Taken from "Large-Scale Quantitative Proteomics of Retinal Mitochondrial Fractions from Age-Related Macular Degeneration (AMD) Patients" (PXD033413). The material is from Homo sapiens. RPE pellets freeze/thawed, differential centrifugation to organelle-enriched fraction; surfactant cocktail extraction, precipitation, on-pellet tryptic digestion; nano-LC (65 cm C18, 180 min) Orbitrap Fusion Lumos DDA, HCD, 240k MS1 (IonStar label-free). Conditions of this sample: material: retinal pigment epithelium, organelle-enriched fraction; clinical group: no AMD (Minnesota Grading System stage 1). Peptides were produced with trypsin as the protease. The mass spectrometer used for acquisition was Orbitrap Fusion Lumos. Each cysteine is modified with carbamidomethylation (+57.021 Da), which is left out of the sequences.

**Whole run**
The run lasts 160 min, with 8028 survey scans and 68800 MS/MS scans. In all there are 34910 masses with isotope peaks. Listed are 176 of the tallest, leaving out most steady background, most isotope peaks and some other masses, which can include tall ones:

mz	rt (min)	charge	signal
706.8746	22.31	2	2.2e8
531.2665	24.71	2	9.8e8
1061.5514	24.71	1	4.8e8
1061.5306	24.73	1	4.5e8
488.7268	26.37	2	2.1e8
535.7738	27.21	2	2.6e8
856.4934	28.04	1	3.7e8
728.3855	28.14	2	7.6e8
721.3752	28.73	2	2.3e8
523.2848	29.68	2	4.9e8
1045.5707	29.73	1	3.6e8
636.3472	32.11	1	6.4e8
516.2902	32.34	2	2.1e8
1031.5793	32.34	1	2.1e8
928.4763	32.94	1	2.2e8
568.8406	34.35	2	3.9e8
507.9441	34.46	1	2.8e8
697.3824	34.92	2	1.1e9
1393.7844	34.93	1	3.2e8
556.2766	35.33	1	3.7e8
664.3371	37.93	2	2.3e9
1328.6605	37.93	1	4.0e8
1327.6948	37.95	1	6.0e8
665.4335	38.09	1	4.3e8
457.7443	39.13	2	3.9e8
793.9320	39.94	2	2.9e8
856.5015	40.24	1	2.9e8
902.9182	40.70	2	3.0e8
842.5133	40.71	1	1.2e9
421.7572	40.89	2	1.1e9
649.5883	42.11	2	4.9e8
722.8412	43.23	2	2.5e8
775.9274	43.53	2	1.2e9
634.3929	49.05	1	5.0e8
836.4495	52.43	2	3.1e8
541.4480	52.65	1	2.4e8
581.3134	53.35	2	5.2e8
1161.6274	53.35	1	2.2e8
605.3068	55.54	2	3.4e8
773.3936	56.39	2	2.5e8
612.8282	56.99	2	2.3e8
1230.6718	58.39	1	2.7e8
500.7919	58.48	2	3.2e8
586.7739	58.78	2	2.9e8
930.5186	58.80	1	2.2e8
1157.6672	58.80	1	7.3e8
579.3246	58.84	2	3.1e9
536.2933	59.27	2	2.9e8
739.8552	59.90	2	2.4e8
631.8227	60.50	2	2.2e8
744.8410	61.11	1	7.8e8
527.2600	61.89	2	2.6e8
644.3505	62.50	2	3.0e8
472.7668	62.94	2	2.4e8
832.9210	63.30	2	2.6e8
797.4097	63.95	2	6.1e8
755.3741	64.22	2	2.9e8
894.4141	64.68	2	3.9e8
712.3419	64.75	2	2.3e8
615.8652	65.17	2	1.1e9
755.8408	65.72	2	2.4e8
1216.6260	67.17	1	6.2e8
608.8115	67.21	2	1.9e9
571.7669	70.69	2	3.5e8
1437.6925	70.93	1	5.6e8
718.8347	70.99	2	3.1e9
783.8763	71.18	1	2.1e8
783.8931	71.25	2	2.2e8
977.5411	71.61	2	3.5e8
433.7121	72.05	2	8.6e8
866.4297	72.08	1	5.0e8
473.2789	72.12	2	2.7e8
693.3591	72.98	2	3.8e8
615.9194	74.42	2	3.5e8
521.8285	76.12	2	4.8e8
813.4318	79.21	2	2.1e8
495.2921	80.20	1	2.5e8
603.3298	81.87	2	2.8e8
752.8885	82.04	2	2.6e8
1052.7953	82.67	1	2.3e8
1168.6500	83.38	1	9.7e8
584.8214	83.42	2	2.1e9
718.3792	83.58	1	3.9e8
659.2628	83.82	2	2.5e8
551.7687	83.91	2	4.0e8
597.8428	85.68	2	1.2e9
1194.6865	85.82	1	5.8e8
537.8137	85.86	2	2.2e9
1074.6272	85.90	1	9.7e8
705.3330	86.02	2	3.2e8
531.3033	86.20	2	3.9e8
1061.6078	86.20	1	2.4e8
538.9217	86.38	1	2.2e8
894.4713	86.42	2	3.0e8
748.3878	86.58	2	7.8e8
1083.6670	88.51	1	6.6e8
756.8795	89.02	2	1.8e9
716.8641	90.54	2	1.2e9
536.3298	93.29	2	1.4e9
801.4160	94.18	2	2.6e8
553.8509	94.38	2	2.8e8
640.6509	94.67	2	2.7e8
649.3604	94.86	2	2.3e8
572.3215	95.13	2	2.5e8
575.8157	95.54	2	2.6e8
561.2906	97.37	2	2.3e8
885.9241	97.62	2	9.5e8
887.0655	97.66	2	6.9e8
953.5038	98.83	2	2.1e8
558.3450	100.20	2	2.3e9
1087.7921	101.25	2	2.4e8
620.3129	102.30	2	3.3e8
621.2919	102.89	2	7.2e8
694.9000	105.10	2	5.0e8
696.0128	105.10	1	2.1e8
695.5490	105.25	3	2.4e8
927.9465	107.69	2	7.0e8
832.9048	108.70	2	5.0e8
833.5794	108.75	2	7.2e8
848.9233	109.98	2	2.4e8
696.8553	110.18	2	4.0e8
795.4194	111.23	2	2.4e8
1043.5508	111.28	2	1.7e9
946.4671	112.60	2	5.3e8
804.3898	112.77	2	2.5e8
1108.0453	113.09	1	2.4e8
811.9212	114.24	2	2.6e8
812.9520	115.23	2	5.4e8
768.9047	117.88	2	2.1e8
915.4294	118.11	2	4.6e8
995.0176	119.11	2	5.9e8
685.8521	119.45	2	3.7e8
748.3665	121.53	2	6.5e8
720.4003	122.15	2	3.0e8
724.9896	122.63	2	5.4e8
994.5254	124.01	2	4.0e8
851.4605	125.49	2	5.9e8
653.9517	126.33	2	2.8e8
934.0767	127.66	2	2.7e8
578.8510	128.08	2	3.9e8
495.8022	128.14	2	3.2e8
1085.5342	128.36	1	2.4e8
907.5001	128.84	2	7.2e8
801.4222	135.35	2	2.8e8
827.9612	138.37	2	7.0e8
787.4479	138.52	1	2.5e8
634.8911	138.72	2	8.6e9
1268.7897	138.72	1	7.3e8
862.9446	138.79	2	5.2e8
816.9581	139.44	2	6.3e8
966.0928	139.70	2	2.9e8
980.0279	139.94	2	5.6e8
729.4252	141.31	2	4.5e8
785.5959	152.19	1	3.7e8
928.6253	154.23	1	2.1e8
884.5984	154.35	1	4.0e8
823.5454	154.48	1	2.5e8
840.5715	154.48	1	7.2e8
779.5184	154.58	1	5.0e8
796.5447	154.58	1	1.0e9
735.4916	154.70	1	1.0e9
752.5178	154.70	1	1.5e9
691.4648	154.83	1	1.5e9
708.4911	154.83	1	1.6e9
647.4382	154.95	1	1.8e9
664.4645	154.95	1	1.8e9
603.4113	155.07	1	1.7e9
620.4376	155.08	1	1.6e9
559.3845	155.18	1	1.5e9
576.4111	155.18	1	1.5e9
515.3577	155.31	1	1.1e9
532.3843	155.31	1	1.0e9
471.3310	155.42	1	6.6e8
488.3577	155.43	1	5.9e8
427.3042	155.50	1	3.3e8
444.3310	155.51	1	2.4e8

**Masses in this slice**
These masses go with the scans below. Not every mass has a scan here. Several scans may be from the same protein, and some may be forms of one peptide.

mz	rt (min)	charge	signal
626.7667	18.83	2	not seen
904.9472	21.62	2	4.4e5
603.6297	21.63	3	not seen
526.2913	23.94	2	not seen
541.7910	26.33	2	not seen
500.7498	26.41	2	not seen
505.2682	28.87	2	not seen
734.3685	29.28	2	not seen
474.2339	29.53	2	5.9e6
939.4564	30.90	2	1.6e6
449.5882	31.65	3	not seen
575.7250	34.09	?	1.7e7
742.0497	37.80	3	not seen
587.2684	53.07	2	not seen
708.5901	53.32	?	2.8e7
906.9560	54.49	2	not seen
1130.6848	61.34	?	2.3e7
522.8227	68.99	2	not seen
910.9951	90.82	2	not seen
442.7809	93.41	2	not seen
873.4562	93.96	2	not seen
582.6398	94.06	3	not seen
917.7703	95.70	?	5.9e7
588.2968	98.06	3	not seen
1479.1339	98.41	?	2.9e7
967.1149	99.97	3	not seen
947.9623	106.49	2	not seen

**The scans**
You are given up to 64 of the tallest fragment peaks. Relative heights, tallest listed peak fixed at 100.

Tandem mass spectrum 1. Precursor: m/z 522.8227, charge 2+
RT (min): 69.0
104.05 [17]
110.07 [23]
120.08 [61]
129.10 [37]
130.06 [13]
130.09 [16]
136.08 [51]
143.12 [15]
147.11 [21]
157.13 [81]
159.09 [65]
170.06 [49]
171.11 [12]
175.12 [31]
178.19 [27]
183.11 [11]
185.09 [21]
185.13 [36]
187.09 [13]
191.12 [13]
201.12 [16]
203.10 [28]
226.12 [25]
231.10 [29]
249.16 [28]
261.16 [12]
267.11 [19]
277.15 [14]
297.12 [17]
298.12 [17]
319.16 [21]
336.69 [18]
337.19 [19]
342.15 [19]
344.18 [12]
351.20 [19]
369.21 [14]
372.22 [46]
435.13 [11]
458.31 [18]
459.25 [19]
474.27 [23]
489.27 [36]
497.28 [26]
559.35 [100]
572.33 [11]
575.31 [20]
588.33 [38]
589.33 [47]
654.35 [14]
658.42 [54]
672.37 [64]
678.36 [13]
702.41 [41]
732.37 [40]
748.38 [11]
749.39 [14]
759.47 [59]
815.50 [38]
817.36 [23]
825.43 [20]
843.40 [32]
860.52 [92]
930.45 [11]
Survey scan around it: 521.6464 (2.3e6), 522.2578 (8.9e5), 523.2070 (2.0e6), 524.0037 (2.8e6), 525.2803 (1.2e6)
Possible sequences:
1) ALTTVTALVR 99%
Marked peaks:
* 157.13 = a2
* 175.12 = y1
* 185.13 = b2
* 369.21 = b4-H2O
* 458.31 = y4
* 559.35 = y5
* 658.42 = y6
* 759.47 = y7
* 860.52 = y8

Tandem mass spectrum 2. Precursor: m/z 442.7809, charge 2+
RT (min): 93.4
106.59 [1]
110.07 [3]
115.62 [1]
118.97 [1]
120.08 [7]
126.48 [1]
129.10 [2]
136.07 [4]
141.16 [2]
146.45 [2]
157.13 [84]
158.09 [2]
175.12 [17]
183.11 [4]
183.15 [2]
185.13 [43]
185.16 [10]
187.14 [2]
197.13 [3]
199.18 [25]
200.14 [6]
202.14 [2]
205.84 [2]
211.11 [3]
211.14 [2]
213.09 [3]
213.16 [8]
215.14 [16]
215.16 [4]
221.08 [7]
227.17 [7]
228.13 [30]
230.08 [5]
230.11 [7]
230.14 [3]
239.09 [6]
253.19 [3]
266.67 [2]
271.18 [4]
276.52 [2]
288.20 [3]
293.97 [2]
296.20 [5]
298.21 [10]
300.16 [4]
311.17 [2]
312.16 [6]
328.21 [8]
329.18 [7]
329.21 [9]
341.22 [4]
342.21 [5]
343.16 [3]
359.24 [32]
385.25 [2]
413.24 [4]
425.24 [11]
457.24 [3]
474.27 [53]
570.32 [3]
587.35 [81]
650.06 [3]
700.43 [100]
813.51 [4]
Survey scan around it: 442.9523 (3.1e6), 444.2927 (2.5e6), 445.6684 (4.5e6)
Possible sequences:
1) ALLLDALR 99%
Marked peaks:
* 157.13 = a2
* 158.09 = y1-NH3
* 175.12 = y1
* 185.13 = b2
* 199.18 = LL-CO internal
* 227.17 = LL internal
* 271.18 = y2-NH3
* 288.20 = y2
* 298.21 = b3
* 300.16 = LDA internal
* 342.21 = y6-NH3²⁺
* 359.24 = y3
* 413.24 = LLDA internal
* 457.24 = y4-NH3
* 474.27 = y4
* 570.32 = y5-NH3
* 587.35 = y5
* 700.43 = y6
* 813.51 = y7

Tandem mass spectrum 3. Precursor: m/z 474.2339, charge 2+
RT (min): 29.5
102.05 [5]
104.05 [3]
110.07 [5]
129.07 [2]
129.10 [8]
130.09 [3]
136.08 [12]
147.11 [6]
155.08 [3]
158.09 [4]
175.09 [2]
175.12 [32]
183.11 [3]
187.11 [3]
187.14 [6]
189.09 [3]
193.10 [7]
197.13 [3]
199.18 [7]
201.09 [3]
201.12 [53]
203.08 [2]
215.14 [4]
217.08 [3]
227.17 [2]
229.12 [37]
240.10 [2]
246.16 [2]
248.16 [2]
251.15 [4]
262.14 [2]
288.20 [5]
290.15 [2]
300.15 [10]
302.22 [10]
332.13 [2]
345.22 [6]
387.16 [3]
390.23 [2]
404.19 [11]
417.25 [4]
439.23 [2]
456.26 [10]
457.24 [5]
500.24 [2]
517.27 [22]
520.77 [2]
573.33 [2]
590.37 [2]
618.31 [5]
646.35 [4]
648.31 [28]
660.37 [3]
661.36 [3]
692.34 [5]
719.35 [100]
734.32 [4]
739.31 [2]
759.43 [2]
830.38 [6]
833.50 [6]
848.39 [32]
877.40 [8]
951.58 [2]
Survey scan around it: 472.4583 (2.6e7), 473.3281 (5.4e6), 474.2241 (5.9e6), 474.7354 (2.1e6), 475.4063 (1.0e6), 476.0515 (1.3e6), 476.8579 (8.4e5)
Possible sequences:
1) VEAMLNDR 99%
Marked peaks:
* 102.05 = Imm-E
* 104.05 = Imm-M
* 158.09 = y1-NH3
* 175.09 = AM-CO internal
* 175.12 = y1
* 201.12 = a2
* 203.08 = AM internal
* 229.12 = b2
* 290.15 = y2
* 300.15 = b3
* 387.16 = y3-NH3
* 404.19 = y3
* 500.24 = y4-NH3
* 517.27 = y4
* 648.31 = y5
* 719.35 = y6
* 830.38 = y7-H2O
* 848.39 = y7

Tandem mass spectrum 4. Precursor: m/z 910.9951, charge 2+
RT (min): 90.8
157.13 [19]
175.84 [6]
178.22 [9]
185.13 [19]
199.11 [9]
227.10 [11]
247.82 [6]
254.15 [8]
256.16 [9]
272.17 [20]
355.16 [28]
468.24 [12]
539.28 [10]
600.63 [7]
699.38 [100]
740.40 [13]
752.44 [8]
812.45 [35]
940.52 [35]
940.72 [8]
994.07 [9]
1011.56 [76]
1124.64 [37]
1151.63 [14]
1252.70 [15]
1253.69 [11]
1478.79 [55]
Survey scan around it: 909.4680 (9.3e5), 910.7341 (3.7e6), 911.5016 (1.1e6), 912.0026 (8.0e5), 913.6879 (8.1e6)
Possible sequences:
1) ALASPEQLAQLPSSGVPR 99%
Marked peaks:
* 157.13 = a2
* 185.13 = b2
* 199.11 = PE-CO internal
* 227.10 = PE internal
* 254.15 = GVP internal
* 256.16 = b3
* 272.17 = y2
* 355.16 = PEQ internal
* 468.24 = PEQL internal
* 539.28 = PEQLA internal
* 699.38 = y7
* 812.45 = y8
* 940.52 = y9
* 1011.56 = y10
* 1124.64 = y11
* 1252.70 = y12
* 1478.79 = y14

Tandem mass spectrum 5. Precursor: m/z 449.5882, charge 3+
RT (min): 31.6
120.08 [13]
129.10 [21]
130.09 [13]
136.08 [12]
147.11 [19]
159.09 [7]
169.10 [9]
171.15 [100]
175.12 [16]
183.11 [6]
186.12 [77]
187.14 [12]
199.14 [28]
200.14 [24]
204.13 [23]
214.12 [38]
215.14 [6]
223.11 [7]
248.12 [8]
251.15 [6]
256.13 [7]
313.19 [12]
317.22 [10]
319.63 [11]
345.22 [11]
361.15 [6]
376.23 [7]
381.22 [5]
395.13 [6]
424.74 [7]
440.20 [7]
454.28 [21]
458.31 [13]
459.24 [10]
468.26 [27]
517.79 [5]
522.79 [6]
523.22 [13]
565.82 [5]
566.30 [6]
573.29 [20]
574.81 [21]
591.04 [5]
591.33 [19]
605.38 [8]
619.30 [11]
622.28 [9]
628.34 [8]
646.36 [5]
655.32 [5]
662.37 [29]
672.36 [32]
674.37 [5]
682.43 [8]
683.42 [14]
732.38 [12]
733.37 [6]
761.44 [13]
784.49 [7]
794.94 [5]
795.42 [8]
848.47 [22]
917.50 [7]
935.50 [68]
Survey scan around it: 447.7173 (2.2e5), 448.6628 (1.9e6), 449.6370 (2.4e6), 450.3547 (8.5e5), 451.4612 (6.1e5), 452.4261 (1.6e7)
Possible sequences:
1) VVNVSSVAHHIGK 99%
Marked peaks:
* 129.10 = y1-H2O
* 130.09 = y1-NH3
* 147.11 = y1
* 171.15 = a2
* 186.12 = y2-H2O
* 199.14 = b2
* 204.13 = y2
* 214.12 = VN internal
* 251.15 = HI internal
* 313.19 = b3
* 317.22 = y3
* 381.22 = y7²⁺
* 424.74 = y8²⁺
* 454.28 = y4
* 459.24 = AHHI internal
* 468.26 = y9²⁺
* 517.79 = y10²⁺
* 566.30 = y11-NH3²⁺
* 574.81 = y11²⁺
* 591.33 = y5
* 662.37 = y6
* 761.44 = y7
* 848.47 = y8
* 917.50 = y9-H2O
* 935.50 = y9

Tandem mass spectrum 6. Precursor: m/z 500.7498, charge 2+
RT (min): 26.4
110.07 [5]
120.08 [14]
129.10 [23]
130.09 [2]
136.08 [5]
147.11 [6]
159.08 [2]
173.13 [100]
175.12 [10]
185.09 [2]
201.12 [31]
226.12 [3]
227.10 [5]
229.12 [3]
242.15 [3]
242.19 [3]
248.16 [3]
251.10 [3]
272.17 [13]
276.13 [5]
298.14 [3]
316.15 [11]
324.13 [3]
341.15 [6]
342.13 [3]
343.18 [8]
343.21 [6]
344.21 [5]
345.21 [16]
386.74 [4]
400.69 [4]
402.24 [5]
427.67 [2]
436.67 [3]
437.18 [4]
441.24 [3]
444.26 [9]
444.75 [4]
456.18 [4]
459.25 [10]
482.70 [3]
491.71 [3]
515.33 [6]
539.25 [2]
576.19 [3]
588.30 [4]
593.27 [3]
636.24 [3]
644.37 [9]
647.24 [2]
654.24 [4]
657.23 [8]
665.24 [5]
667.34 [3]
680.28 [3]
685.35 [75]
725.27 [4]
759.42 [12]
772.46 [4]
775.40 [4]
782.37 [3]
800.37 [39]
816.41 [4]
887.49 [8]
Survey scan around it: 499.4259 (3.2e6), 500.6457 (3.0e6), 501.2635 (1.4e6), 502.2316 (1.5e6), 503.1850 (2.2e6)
Possible sequences:
1) SLDPENPTK 99%
Marked peaks:
* 129.10 = y1-H2O
* 130.09 = y1-NH3
* 147.11 = y1
* 173.13 = a2
* 201.12 = b2
* 227.10 = PE internal
* 229.12 = LD internal
* 248.16 = y2
* 298.14 = b3-H2O
* 316.15 = b3
* 341.15 = PEN internal
* 342.13 = DPE internal
* 343.18 = y6²⁺
* 345.21 = y3
* 400.69 = y7²⁺
* 441.24 = y4-H2O
* 459.25 = y4
* 539.25 = PENPT internal
* 588.30 = y5
* 667.34 = y6-H2O
* 685.35 = y6
* 782.37 = y7-H2O
* 800.37 = y7

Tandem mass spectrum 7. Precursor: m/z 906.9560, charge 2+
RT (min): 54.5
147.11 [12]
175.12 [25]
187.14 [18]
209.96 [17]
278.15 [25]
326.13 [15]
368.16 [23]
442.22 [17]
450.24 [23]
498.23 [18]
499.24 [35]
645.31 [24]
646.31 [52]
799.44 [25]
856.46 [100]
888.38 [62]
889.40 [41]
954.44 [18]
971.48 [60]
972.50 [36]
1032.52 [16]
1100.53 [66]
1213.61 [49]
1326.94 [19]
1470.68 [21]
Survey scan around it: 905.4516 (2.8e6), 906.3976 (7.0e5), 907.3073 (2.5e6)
Possible sequences: not identified

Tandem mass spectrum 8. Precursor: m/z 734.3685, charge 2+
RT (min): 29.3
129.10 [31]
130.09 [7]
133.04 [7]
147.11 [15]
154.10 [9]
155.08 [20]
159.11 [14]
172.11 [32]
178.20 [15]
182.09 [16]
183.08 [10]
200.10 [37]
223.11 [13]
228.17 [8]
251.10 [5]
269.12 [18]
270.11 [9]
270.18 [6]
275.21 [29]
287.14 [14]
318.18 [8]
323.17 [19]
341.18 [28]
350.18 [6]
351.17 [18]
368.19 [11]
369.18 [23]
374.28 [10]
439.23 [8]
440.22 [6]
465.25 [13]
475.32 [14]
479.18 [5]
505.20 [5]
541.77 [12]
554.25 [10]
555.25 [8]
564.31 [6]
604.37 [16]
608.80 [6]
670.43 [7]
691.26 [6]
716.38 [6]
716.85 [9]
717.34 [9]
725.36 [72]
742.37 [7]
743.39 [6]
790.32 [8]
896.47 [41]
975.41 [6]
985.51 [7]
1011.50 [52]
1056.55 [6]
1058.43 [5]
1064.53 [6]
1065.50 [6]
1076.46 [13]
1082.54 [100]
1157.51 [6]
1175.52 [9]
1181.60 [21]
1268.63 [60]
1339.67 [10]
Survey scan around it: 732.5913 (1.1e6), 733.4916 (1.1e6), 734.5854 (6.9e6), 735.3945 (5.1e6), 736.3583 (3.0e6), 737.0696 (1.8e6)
Possible sequences:
1) QASVADYEETVKK 99%
Marked peaks:
* 129.10 = y1-H2O
* 130.09 = y1-NH3
* 147.11 = y1
* 172.11 = a2
* 182.09 = b2-H2O
* 183.08 = b2-NH3
* 200.10 = b2
* 228.17 = VK internal
* 269.12 = b3-H2O
* 270.11 = b3-NH3
* 275.21 = y2
* 287.14 = b3
* 368.19 = b4-H2O
* 369.18 = b4-NH3
* 374.28 = y3
* 439.23 = b5-H2O
* 440.22 = b5-NH3
* 475.32 = y4
* 479.18 = ADYE internal
* 541.77 = y9²⁺
* 554.25 = b6-H2O
* 555.25 = b6-NH3
* 604.37 = y5
* 716.38 = y6-NH3
* 725.36 = precursor-H2O²⁺
* 896.47 = y7
* 975.41 = b9-H2O
* 1011.50 = y8
* 1064.53 = y9-H2O
* 1065.50 = y9-NH3
* 1076.46 = b10-H2O
* 1082.54 = y9
* 1175.52 = b11-H2O
* 1181.60 = y10
* 1268.63 = y11
* 1339.67 = y12

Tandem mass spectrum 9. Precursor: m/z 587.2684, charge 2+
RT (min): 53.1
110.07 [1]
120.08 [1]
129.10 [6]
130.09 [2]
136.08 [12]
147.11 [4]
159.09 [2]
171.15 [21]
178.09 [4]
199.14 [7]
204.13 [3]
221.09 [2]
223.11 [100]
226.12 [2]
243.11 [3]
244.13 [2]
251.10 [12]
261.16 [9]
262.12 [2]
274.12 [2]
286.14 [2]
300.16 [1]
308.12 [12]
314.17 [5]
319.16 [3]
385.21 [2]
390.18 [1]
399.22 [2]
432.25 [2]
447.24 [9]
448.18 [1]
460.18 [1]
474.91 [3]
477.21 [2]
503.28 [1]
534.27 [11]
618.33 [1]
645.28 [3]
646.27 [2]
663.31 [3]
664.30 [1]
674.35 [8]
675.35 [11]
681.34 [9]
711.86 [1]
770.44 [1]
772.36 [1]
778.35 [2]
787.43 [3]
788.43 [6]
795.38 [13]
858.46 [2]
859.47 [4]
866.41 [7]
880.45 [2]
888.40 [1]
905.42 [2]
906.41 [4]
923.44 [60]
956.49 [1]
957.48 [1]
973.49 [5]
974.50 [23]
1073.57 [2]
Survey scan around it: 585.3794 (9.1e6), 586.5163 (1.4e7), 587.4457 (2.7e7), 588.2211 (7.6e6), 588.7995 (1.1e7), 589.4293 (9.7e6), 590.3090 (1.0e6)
Possible sequences:
1) SYGANFSWNK 99%
Marked peaks:
* 120.08 = Imm-F
* 129.10 = y1-H2O
* 130.09 = y1-NH3
* 136.08 = Imm-Y
* 147.11 = y1
* 159.09 = Imm-W
* 221.09 = YG internal
* 223.11 = a2
* 243.11 = GAN internal
* 244.13 = y2-NH3
* 251.10 = b2
* 261.16 = y2
* 262.12 = NF internal
* 274.12 = SW internal
* 308.12 = b3
* 390.18 = GANF internal
* 447.24 = y3
* 534.27 = y4
* 681.34 = y5
* 778.35 = y6-NH3
* 795.38 = y6
* 866.41 = y7
* 905.42 = y8-H2O
* 906.41 = y8-NH3
* 923.44 = y8
Further peaks fit a co-eluting peptide: VVDALGNAIDGK, charge 2, m/z 586.32; its peaks: b2 199.14, y2 204.13, b3 314.17, y3 319.16, b4 385.21, y4 432.25, y5 503.28, y7 674.35, y8 787.43, y9 858.46, y10 973.49

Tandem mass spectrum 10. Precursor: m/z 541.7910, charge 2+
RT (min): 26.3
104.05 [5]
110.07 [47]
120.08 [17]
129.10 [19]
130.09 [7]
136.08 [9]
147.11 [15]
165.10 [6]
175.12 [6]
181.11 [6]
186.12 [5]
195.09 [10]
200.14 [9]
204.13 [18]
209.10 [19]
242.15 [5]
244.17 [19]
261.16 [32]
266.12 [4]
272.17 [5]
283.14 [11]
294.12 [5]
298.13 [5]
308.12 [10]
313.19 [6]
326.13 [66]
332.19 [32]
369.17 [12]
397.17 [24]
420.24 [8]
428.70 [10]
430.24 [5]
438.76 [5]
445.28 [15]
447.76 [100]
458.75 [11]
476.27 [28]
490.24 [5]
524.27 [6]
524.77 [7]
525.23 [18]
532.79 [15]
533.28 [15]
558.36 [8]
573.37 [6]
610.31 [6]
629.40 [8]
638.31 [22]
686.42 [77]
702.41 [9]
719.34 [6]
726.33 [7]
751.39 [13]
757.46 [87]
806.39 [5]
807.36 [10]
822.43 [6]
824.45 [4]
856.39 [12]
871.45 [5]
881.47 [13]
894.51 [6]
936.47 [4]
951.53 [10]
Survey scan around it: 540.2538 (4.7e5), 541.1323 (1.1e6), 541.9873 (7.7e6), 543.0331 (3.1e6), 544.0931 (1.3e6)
Possible sequences:
1) MGHAGAIIAGGK 99%
Marked peaks:
* 104.05 = Imm-M
* 110.07 = Imm-H
* 129.10 = y1-H2O
* 130.09 = y1-NH3
* 147.11 = y1
* 181.11 = HA-CO internal
* 186.12 = y2-H2O
* 195.09 = GH internal
* 204.13 = y2
* 209.10 = HA internal
* 242.15 = GAI internal
* 261.16 = y3
* 266.12 = GHA internal
* 298.13 = a3
* 308.12 = b3-H2O
* 313.19 = AGAI internal
* 326.13 = b3
* 332.19 = y4
* 369.17 = a4
* 397.17 = b4
* 445.28 = y5
* 447.76 = y10²⁺
* 476.27 = y11²⁺
* 525.23 = b6
* 532.79 = precursor-H2O²⁺
* 533.28 = precursor-NH3²⁺
* 558.36 = y6
* 610.31 = a7
* 629.40 = y7
* 638.31 = b7
* 686.42 = y8
* 751.39 = b8
* 757.46 = y9
* 822.43 = b9
* 894.51 = y10
* 936.47 = b11
* 951.53 = y11

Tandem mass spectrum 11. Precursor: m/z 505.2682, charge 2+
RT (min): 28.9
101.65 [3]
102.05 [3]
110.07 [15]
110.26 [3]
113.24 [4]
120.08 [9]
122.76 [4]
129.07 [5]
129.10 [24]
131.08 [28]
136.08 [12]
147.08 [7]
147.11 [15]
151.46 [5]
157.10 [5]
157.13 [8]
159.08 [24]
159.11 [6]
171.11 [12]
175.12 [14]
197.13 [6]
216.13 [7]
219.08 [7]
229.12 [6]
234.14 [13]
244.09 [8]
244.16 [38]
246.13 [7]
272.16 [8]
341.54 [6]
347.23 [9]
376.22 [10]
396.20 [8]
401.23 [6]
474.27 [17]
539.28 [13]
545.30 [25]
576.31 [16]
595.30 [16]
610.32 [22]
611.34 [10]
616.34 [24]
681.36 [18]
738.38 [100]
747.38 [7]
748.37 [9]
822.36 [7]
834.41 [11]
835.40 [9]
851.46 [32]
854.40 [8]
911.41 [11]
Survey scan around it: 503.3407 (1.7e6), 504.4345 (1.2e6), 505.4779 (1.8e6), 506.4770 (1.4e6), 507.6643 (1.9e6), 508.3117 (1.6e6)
Possible sequences:
1) SALGAAYGTAK 99%
Marked peaks:
* 129.07 = GA internal
* 129.10 = y1-H2O
* 131.08 = a2
* 136.08 = Imm-Y
* 147.11 = y1
* 159.08 = b2
* 171.11 = LG internal
* 244.16 = a3
* 272.16 = b3
* 376.22 = y4
* 539.28 = y5
* 610.32 = y6
* 681.36 = y7
* 738.38 = y8
* 851.46 = y9

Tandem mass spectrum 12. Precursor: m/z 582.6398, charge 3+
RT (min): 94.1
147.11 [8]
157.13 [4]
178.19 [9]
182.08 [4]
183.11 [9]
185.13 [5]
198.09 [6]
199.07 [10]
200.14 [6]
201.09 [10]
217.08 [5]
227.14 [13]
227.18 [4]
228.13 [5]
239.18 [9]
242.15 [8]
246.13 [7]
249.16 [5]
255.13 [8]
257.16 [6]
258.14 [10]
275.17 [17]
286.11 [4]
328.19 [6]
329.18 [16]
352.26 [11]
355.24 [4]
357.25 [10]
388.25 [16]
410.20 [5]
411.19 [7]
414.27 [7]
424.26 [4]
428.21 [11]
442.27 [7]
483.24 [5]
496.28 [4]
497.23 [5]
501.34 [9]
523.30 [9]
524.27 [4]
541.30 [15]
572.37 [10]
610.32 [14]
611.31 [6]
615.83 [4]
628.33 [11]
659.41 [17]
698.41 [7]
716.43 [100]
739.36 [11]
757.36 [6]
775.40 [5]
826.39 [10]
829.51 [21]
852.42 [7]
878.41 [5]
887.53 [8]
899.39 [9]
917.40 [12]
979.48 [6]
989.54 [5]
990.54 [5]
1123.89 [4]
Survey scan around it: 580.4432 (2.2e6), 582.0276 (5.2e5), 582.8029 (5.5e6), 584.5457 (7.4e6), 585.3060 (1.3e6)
Possible sequences:
1) QVAELSECIGSALIQK 99%
Marked peaks:
* 147.11 = y1
* 157.13 = AL-CO internal
* 185.13 = AL internal
* 199.07 = SE-H2O internal
* 200.14 = a2
* 201.09 = AE internal
* 217.08 = SE internal
* 227.18 = LI internal
* 228.13 = b2
* 242.15 = IQ internal
* 257.16 = y2-H2O
* 258.14 = y2-NH3
* 275.17 = y2
* 329.18 = IGSA internal
* 355.24 = LIQ internal
* 388.25 = y3
* 410.20 = b4-H2O
* 411.19 = b4-NH3
* 428.21 = b4
* 501.34 = y4
* 524.27 = b5-NH3
* 541.30 = b5
* 572.37 = y5
* 610.32 = b6-H2O
* 628.33 = b6
* 659.41 = y6
* 698.41 = y7-H2O
* 716.43 = y7
* 739.36 = b7-H2O
* 757.36 = b7
* 829.51 = y8
* 899.39 = b8-H2O
* 917.40 = b8
* 989.54 = y9
* 990.54 = y9 M+1

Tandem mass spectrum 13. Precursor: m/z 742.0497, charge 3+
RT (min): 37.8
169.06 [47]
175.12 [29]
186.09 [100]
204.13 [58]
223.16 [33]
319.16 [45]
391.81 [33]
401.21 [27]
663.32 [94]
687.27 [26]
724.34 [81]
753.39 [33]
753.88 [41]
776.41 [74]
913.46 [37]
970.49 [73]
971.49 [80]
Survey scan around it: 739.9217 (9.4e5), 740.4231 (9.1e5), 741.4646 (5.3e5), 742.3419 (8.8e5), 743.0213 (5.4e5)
Possible sequences:
1) GQVPSHLHGSTPIHLGATAGMR 90%
Marked peaks:
* 169.06 = b2-NH3
* 175.12 = y1
* 186.09 = b2
* 663.32 = y7
* 753.39 = y15²⁺
* 776.41 = y8
* 913.46 = b9
* 970.49 = y19²⁺

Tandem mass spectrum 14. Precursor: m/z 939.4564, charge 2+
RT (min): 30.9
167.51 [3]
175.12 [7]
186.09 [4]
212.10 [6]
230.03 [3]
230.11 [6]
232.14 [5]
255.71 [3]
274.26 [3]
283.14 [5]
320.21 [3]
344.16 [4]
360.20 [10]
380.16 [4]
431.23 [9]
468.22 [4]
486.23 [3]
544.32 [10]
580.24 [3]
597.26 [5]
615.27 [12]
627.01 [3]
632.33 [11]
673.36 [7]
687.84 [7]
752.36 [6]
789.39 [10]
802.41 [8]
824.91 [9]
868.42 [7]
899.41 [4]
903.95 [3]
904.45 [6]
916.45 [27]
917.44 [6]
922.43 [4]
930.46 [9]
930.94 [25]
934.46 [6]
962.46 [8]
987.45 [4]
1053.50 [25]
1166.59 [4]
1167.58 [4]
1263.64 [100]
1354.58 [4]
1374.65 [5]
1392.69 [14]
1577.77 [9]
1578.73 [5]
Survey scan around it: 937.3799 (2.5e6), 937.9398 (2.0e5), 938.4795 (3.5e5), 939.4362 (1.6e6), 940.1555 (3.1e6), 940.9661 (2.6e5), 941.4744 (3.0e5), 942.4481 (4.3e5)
Possible sequences:
1) AASAGQEPLHNEELAGAGR 99%
Marked peaks:
* 175.12 = y1
* 186.09 = GQ internal
* 212.10 = b3-H2O
* 230.11 = b3
* 232.14 = y2
* 283.14 = b4-H2O
* 344.16 = SAGQ internal
* 360.20 = y4
* 431.23 = y5
* 468.22 = b6-H2O
* 486.23 = b6
* 544.32 = y6
* 597.26 = b7-H2O
* 615.27 = b7
* 632.33 = y12²⁺
* 673.36 = y7
* 687.84 = y13-H2O²⁺
* 752.36 = y14-NH3²⁺
* 789.39 = y15²⁺
* 802.41 = y8
* 824.91 = y16²⁺
* 868.42 = y17²⁺
* 916.45 = y9
* 930.46 = precursor-H2O²⁺
* 930.94 = precursor-NH3²⁺
* 962.46 = b10
* 1053.50 = y10
* 1166.59 = y11
* 1263.64 = y12
* 1392.69 = y13
* 1577.77 = y15

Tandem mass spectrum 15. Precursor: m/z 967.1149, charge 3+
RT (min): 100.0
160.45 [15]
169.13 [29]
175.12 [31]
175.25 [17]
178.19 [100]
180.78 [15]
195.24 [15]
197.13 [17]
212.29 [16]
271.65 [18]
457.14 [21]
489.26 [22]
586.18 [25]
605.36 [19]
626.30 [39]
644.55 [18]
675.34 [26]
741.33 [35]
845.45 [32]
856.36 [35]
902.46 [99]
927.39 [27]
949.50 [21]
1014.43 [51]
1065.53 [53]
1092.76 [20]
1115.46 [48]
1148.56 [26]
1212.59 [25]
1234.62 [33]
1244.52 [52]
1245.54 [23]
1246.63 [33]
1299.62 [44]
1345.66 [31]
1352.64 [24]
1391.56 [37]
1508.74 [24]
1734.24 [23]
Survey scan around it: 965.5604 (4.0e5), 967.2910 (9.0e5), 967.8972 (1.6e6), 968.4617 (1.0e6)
Possible sequences:
1) VPPTPLPTNDVDVYFETSADDNEHAR 90%
Marked peaks:
* 169.13 = a2
* 175.12 = y1
* 197.13 = b2
* 605.36 = b6
* 626.30 = y5
* 741.33 = y6
* 856.36 = y7
* 927.39 = y8
* 1014.43 = y9
* 1244.52 = y11
* 1246.63 = b12

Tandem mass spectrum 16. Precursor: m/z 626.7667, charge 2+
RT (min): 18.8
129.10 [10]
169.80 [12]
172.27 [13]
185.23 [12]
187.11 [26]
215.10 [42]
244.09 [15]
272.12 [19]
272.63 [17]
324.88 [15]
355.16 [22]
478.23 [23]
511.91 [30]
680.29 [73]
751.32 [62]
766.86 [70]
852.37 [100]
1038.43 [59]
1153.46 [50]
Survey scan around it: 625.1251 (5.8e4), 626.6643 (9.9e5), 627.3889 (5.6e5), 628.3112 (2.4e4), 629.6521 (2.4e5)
Possible sequences:
1) VDGETASDSESR 99%
Marked peaks:
* 187.11 = a2
* 215.10 = b2
* 272.12 = b3
* 478.23 = y4
* 680.29 = y6
* 751.32 = y7
* 852.37 = y8
* 1038.43 = y10
* 1153.46 = y11

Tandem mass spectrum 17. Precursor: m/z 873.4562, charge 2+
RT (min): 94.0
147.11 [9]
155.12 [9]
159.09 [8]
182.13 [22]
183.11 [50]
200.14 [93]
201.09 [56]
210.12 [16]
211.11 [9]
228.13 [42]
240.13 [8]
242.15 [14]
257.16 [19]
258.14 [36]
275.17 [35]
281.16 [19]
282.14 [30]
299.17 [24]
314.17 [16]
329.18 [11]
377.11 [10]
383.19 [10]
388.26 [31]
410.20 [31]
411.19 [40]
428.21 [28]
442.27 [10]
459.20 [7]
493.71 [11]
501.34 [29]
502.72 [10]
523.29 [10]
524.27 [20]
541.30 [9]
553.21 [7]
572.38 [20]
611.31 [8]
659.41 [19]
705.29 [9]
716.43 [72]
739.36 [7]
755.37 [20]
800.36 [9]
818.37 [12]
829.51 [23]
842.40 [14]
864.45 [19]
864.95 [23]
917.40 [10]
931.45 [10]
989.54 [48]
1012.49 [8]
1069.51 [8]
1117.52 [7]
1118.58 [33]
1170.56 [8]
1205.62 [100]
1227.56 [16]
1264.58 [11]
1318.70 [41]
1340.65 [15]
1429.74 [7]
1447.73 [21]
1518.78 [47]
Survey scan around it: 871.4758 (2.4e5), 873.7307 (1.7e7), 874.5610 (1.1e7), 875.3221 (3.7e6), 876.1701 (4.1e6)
The same neutral mass as scan 12, in a different charge state and at about the same time. The peaks in common include scan 12's y2, y3, y4, y5, y6, y7, y8 and y9.
Possible sequences:
1) QVAELSECIGSALIQK 99%
Marked peaks:
* 147.11 = y1
* 200.14 = a2
* 201.09 = AE internal
* 210.12 = b2-H2O
* 211.11 = b2-NH3
* 228.13 = b2
* 242.15 = IQ internal
* 257.16 = y2-H2O
* 258.14 = y2-NH3
* 275.17 = y2
* 281.16 = b3-H2O
* 282.14 = b3-NH3
* 299.17 = b3
* 314.17 = AEL internal
* 329.18 = IGSA internal
* 377.11 = SEC internal
* 388.26 = y3
* 410.20 = b4-H2O
* 411.19 = b4-NH3
* 428.21 = b4
* 501.34 = y4
* 523.29 = b5-H2O
* 524.27 = b5-NH3
* 541.30 = b5
* 572.38 = y5
* 611.31 = b6-NH3
* 659.41 = y6
* 716.43 = y7
* 739.36 = b7-H2O
* 829.51 = y8
* 864.45 = precursor-H2O²⁺
* 864.95 = precursor-NH3²⁺
* 917.40 = b8
* 989.54 = y9
* 1012.49 = b9-H2O
* 1069.51 = b10-H2O
* 1118.58 = y10
* 1205.62 = y11
* 1227.56 = b12-H2O
* 1318.70 = y12
* 1340.65 = b13-H2O
* 1429.74 = y13-H2O
* 1447.73 = y13
* 1518.78 = y14

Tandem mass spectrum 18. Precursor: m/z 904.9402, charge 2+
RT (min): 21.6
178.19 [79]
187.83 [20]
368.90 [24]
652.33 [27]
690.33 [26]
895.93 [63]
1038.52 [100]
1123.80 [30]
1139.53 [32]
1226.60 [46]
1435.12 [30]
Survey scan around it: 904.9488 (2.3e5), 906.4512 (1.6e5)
Possible sequences:
1) QPASAQSTPSTTPHSSPK 60%
Marked peaks:
* 652.33 = y6
* 895.93 = precursor-H2O²⁺
* 1038.52 = y10
* 1139.53 = b12-H2O
* 1226.60 = y12

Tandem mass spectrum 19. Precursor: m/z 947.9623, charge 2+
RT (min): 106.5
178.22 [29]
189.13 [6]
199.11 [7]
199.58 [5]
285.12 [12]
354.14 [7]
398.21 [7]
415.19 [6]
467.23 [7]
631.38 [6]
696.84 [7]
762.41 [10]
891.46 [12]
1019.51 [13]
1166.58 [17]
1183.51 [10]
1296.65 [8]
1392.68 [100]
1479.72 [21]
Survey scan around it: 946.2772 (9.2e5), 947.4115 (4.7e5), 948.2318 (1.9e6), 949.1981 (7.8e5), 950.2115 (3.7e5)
Possible sequences:
1) LSNTSPEFQEMSLLER(+14.02) 75%
2) LSNTSPEFQEMSLLE(+14.02)R 10%
Too few site-determining ions to place the modification firmly.
Marked peaks for the leading candidate:
* 189.13 = y1
* 398.21 = b4-H2O
* 631.38 = y5
* 696.84 = y11²⁺
* 762.41 = y6
* 891.46 = y7
* 1019.51 = y8
* 1166.58 = y9
* 1392.68 = y11
* 1479.72 = y12

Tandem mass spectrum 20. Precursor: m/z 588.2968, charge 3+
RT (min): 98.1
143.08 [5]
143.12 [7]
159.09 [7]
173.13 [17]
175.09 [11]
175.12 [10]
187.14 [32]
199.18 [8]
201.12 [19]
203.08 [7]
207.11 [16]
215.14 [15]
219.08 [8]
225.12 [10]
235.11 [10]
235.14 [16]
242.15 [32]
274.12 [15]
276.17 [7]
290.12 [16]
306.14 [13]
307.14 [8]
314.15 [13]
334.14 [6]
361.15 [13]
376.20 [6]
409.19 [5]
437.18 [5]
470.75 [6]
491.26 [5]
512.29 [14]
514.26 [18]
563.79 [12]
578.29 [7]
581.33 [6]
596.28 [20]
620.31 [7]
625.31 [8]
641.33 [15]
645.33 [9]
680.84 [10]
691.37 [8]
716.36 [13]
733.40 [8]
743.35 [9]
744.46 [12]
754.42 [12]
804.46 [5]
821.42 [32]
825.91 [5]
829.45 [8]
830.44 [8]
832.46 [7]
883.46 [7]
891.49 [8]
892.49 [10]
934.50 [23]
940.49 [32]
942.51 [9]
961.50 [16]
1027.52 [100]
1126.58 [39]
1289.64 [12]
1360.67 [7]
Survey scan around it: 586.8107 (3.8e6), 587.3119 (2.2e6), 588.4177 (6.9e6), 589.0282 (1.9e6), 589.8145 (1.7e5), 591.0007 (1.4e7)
Possible sequences:
1) ISMAAYVSGELEHVTR 99%
Marked peaks:
* 143.08 = AA internal
* 173.13 = a2
* 175.09 = MA-CO internal
* 175.12 = y1
* 201.12 = b2
* 203.08 = MA internal
* 207.11 = AY-CO internal
* 219.08 = SM internal
* 235.11 = AY internal
* 274.12 = MAA internal
* 276.17 = y2
* 290.12 = SMA internal
* 306.14 = AAY internal
* 314.15 = b3-H2O
* 361.15 = SMAA internal
* 437.18 = MAAY internal
* 470.75 = y8²⁺
* 512.29 = y4
* 514.26 = y9²⁺
* 563.79 = y10²⁺
* 641.33 = y5
* 645.33 = y11²⁺
* 680.84 = y12²⁺
* 716.36 = y13²⁺
* 754.42 = y6
* 883.46 = y7
* 940.49 = y8
* 1027.52 = y9
* 1126.58 = y10
* 1289.64 = y11
* 1360.67 = y12

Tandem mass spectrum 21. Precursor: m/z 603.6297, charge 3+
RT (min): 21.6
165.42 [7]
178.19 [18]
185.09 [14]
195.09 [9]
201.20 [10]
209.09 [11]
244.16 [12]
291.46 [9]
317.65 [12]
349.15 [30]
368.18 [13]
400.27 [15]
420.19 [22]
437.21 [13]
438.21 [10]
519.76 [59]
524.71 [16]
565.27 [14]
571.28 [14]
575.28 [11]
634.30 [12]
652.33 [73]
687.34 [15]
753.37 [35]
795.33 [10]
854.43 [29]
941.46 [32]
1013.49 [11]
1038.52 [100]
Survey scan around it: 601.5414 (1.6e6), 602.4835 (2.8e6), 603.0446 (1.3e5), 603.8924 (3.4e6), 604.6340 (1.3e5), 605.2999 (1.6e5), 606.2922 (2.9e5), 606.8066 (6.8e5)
Possible sequences:
1) QPASAQSTPSTTPHSSPK 90%
Marked peaks:
* 185.09 = PS internal
* 209.09 = b2-NH3
* 244.16 = y2
* 437.21 = b5-H2O
* 519.76 = y10²⁺
* 565.27 = b6-H2O
* 652.33 = y6
* 854.43 = y8
* 941.46 = y9
* 1038.52 = y10

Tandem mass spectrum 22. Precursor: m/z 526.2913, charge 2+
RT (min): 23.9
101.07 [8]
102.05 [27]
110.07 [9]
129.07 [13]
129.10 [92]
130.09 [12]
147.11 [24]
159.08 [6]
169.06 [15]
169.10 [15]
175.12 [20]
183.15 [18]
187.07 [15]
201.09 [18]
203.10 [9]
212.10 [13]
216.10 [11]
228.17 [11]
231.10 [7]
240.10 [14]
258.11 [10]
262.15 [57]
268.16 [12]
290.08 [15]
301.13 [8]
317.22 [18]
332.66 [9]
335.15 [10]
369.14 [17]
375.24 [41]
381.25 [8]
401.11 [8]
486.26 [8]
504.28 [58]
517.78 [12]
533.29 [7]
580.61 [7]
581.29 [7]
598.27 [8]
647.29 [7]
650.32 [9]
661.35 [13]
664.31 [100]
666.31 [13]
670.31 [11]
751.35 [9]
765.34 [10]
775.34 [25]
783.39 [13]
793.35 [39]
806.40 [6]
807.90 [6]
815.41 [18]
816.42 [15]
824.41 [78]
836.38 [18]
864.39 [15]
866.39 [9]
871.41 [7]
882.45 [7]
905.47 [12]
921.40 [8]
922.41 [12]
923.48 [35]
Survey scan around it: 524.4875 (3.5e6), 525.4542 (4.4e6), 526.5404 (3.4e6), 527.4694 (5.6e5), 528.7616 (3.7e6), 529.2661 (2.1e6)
Possible sequences:
1) KVYQTDGLK 99%
Marked peaks:
* 101.07 = Imm-Q
* 129.10 = y1-H2O
* 130.09 = y1-NH3
* 147.11 = y1
* 228.17 = b2
* 317.22 = y3
* 517.78 = precursor-NH3²⁺
* 533.29 = y5
* 661.35 = y6
* 806.40 = y7-H2O
* 824.41 = y7
* 905.47 = b8
* 923.48 = y8
Further peaks fit a co-eluting peptide: EGAECELSR, charge 2, m/z 525.73; its peaks: y1 175.12, b2 187.07, b3 258.11, y2 262.15, y3 375.24, y4 504.28, y5 664.31, y6 793.35, y7 864.39

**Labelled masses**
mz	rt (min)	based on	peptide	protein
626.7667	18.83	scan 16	VDGETASDSESR	CDS2
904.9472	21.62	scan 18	QPASAQSTPSTTPHSSPK (uncertain)	KIAA1191, if the peptide is right
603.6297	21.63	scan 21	QPASAQSTPSTTPHSSPK	KIAA1191
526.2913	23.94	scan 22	KVYQTDGLK	SLC25A36
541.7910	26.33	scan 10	MGHAGAIIAGGK	SUCLG1
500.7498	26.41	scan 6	SLDPENPTK	RPL17
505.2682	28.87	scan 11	SALGAAYGTAK	ATP6V0C
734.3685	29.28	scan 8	QASVADYEETVKK	ALDH7A1
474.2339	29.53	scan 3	VEAMLNDR	APLP2 (or a close relative)
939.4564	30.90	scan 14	AASAGQEPLHNEELAGAGR	DDRGK1
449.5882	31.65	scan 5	VVNVSSVAHHIGK	RDH12
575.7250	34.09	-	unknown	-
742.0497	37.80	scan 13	GQVPSHLHGSTPIHLGATAGMR	ENTPD3
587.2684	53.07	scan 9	SYGANFSWNK	NDUFS4
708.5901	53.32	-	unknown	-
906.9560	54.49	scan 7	unknown	-
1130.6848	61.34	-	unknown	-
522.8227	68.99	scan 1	ALTTVTALVR	SMPD1
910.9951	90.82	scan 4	ALASPEQLAQLPSSGVPR	TSC22D4
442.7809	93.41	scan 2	ALLLDALR	GHDC
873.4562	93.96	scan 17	QVAELSECIGSALIQK	ACSL1
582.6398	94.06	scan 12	QVAELSECIGSALIQK	ACSL1
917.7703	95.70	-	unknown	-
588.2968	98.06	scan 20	ISMAAYVSGELEHVTR	PFKL
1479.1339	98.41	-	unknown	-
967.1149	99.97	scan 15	VPPTPLPTNDVDVYFETSADDNEHAR	a variant or close relative of APLP2
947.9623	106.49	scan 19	LSNTSPEFQEMSLLER(+14.02) (site uncertain)	SACM1L

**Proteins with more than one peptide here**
- Scans 3 and 15: 2 peptides of Amyloid beta precursor like protein 2 (APLP2, Q06481) or of its close relatives.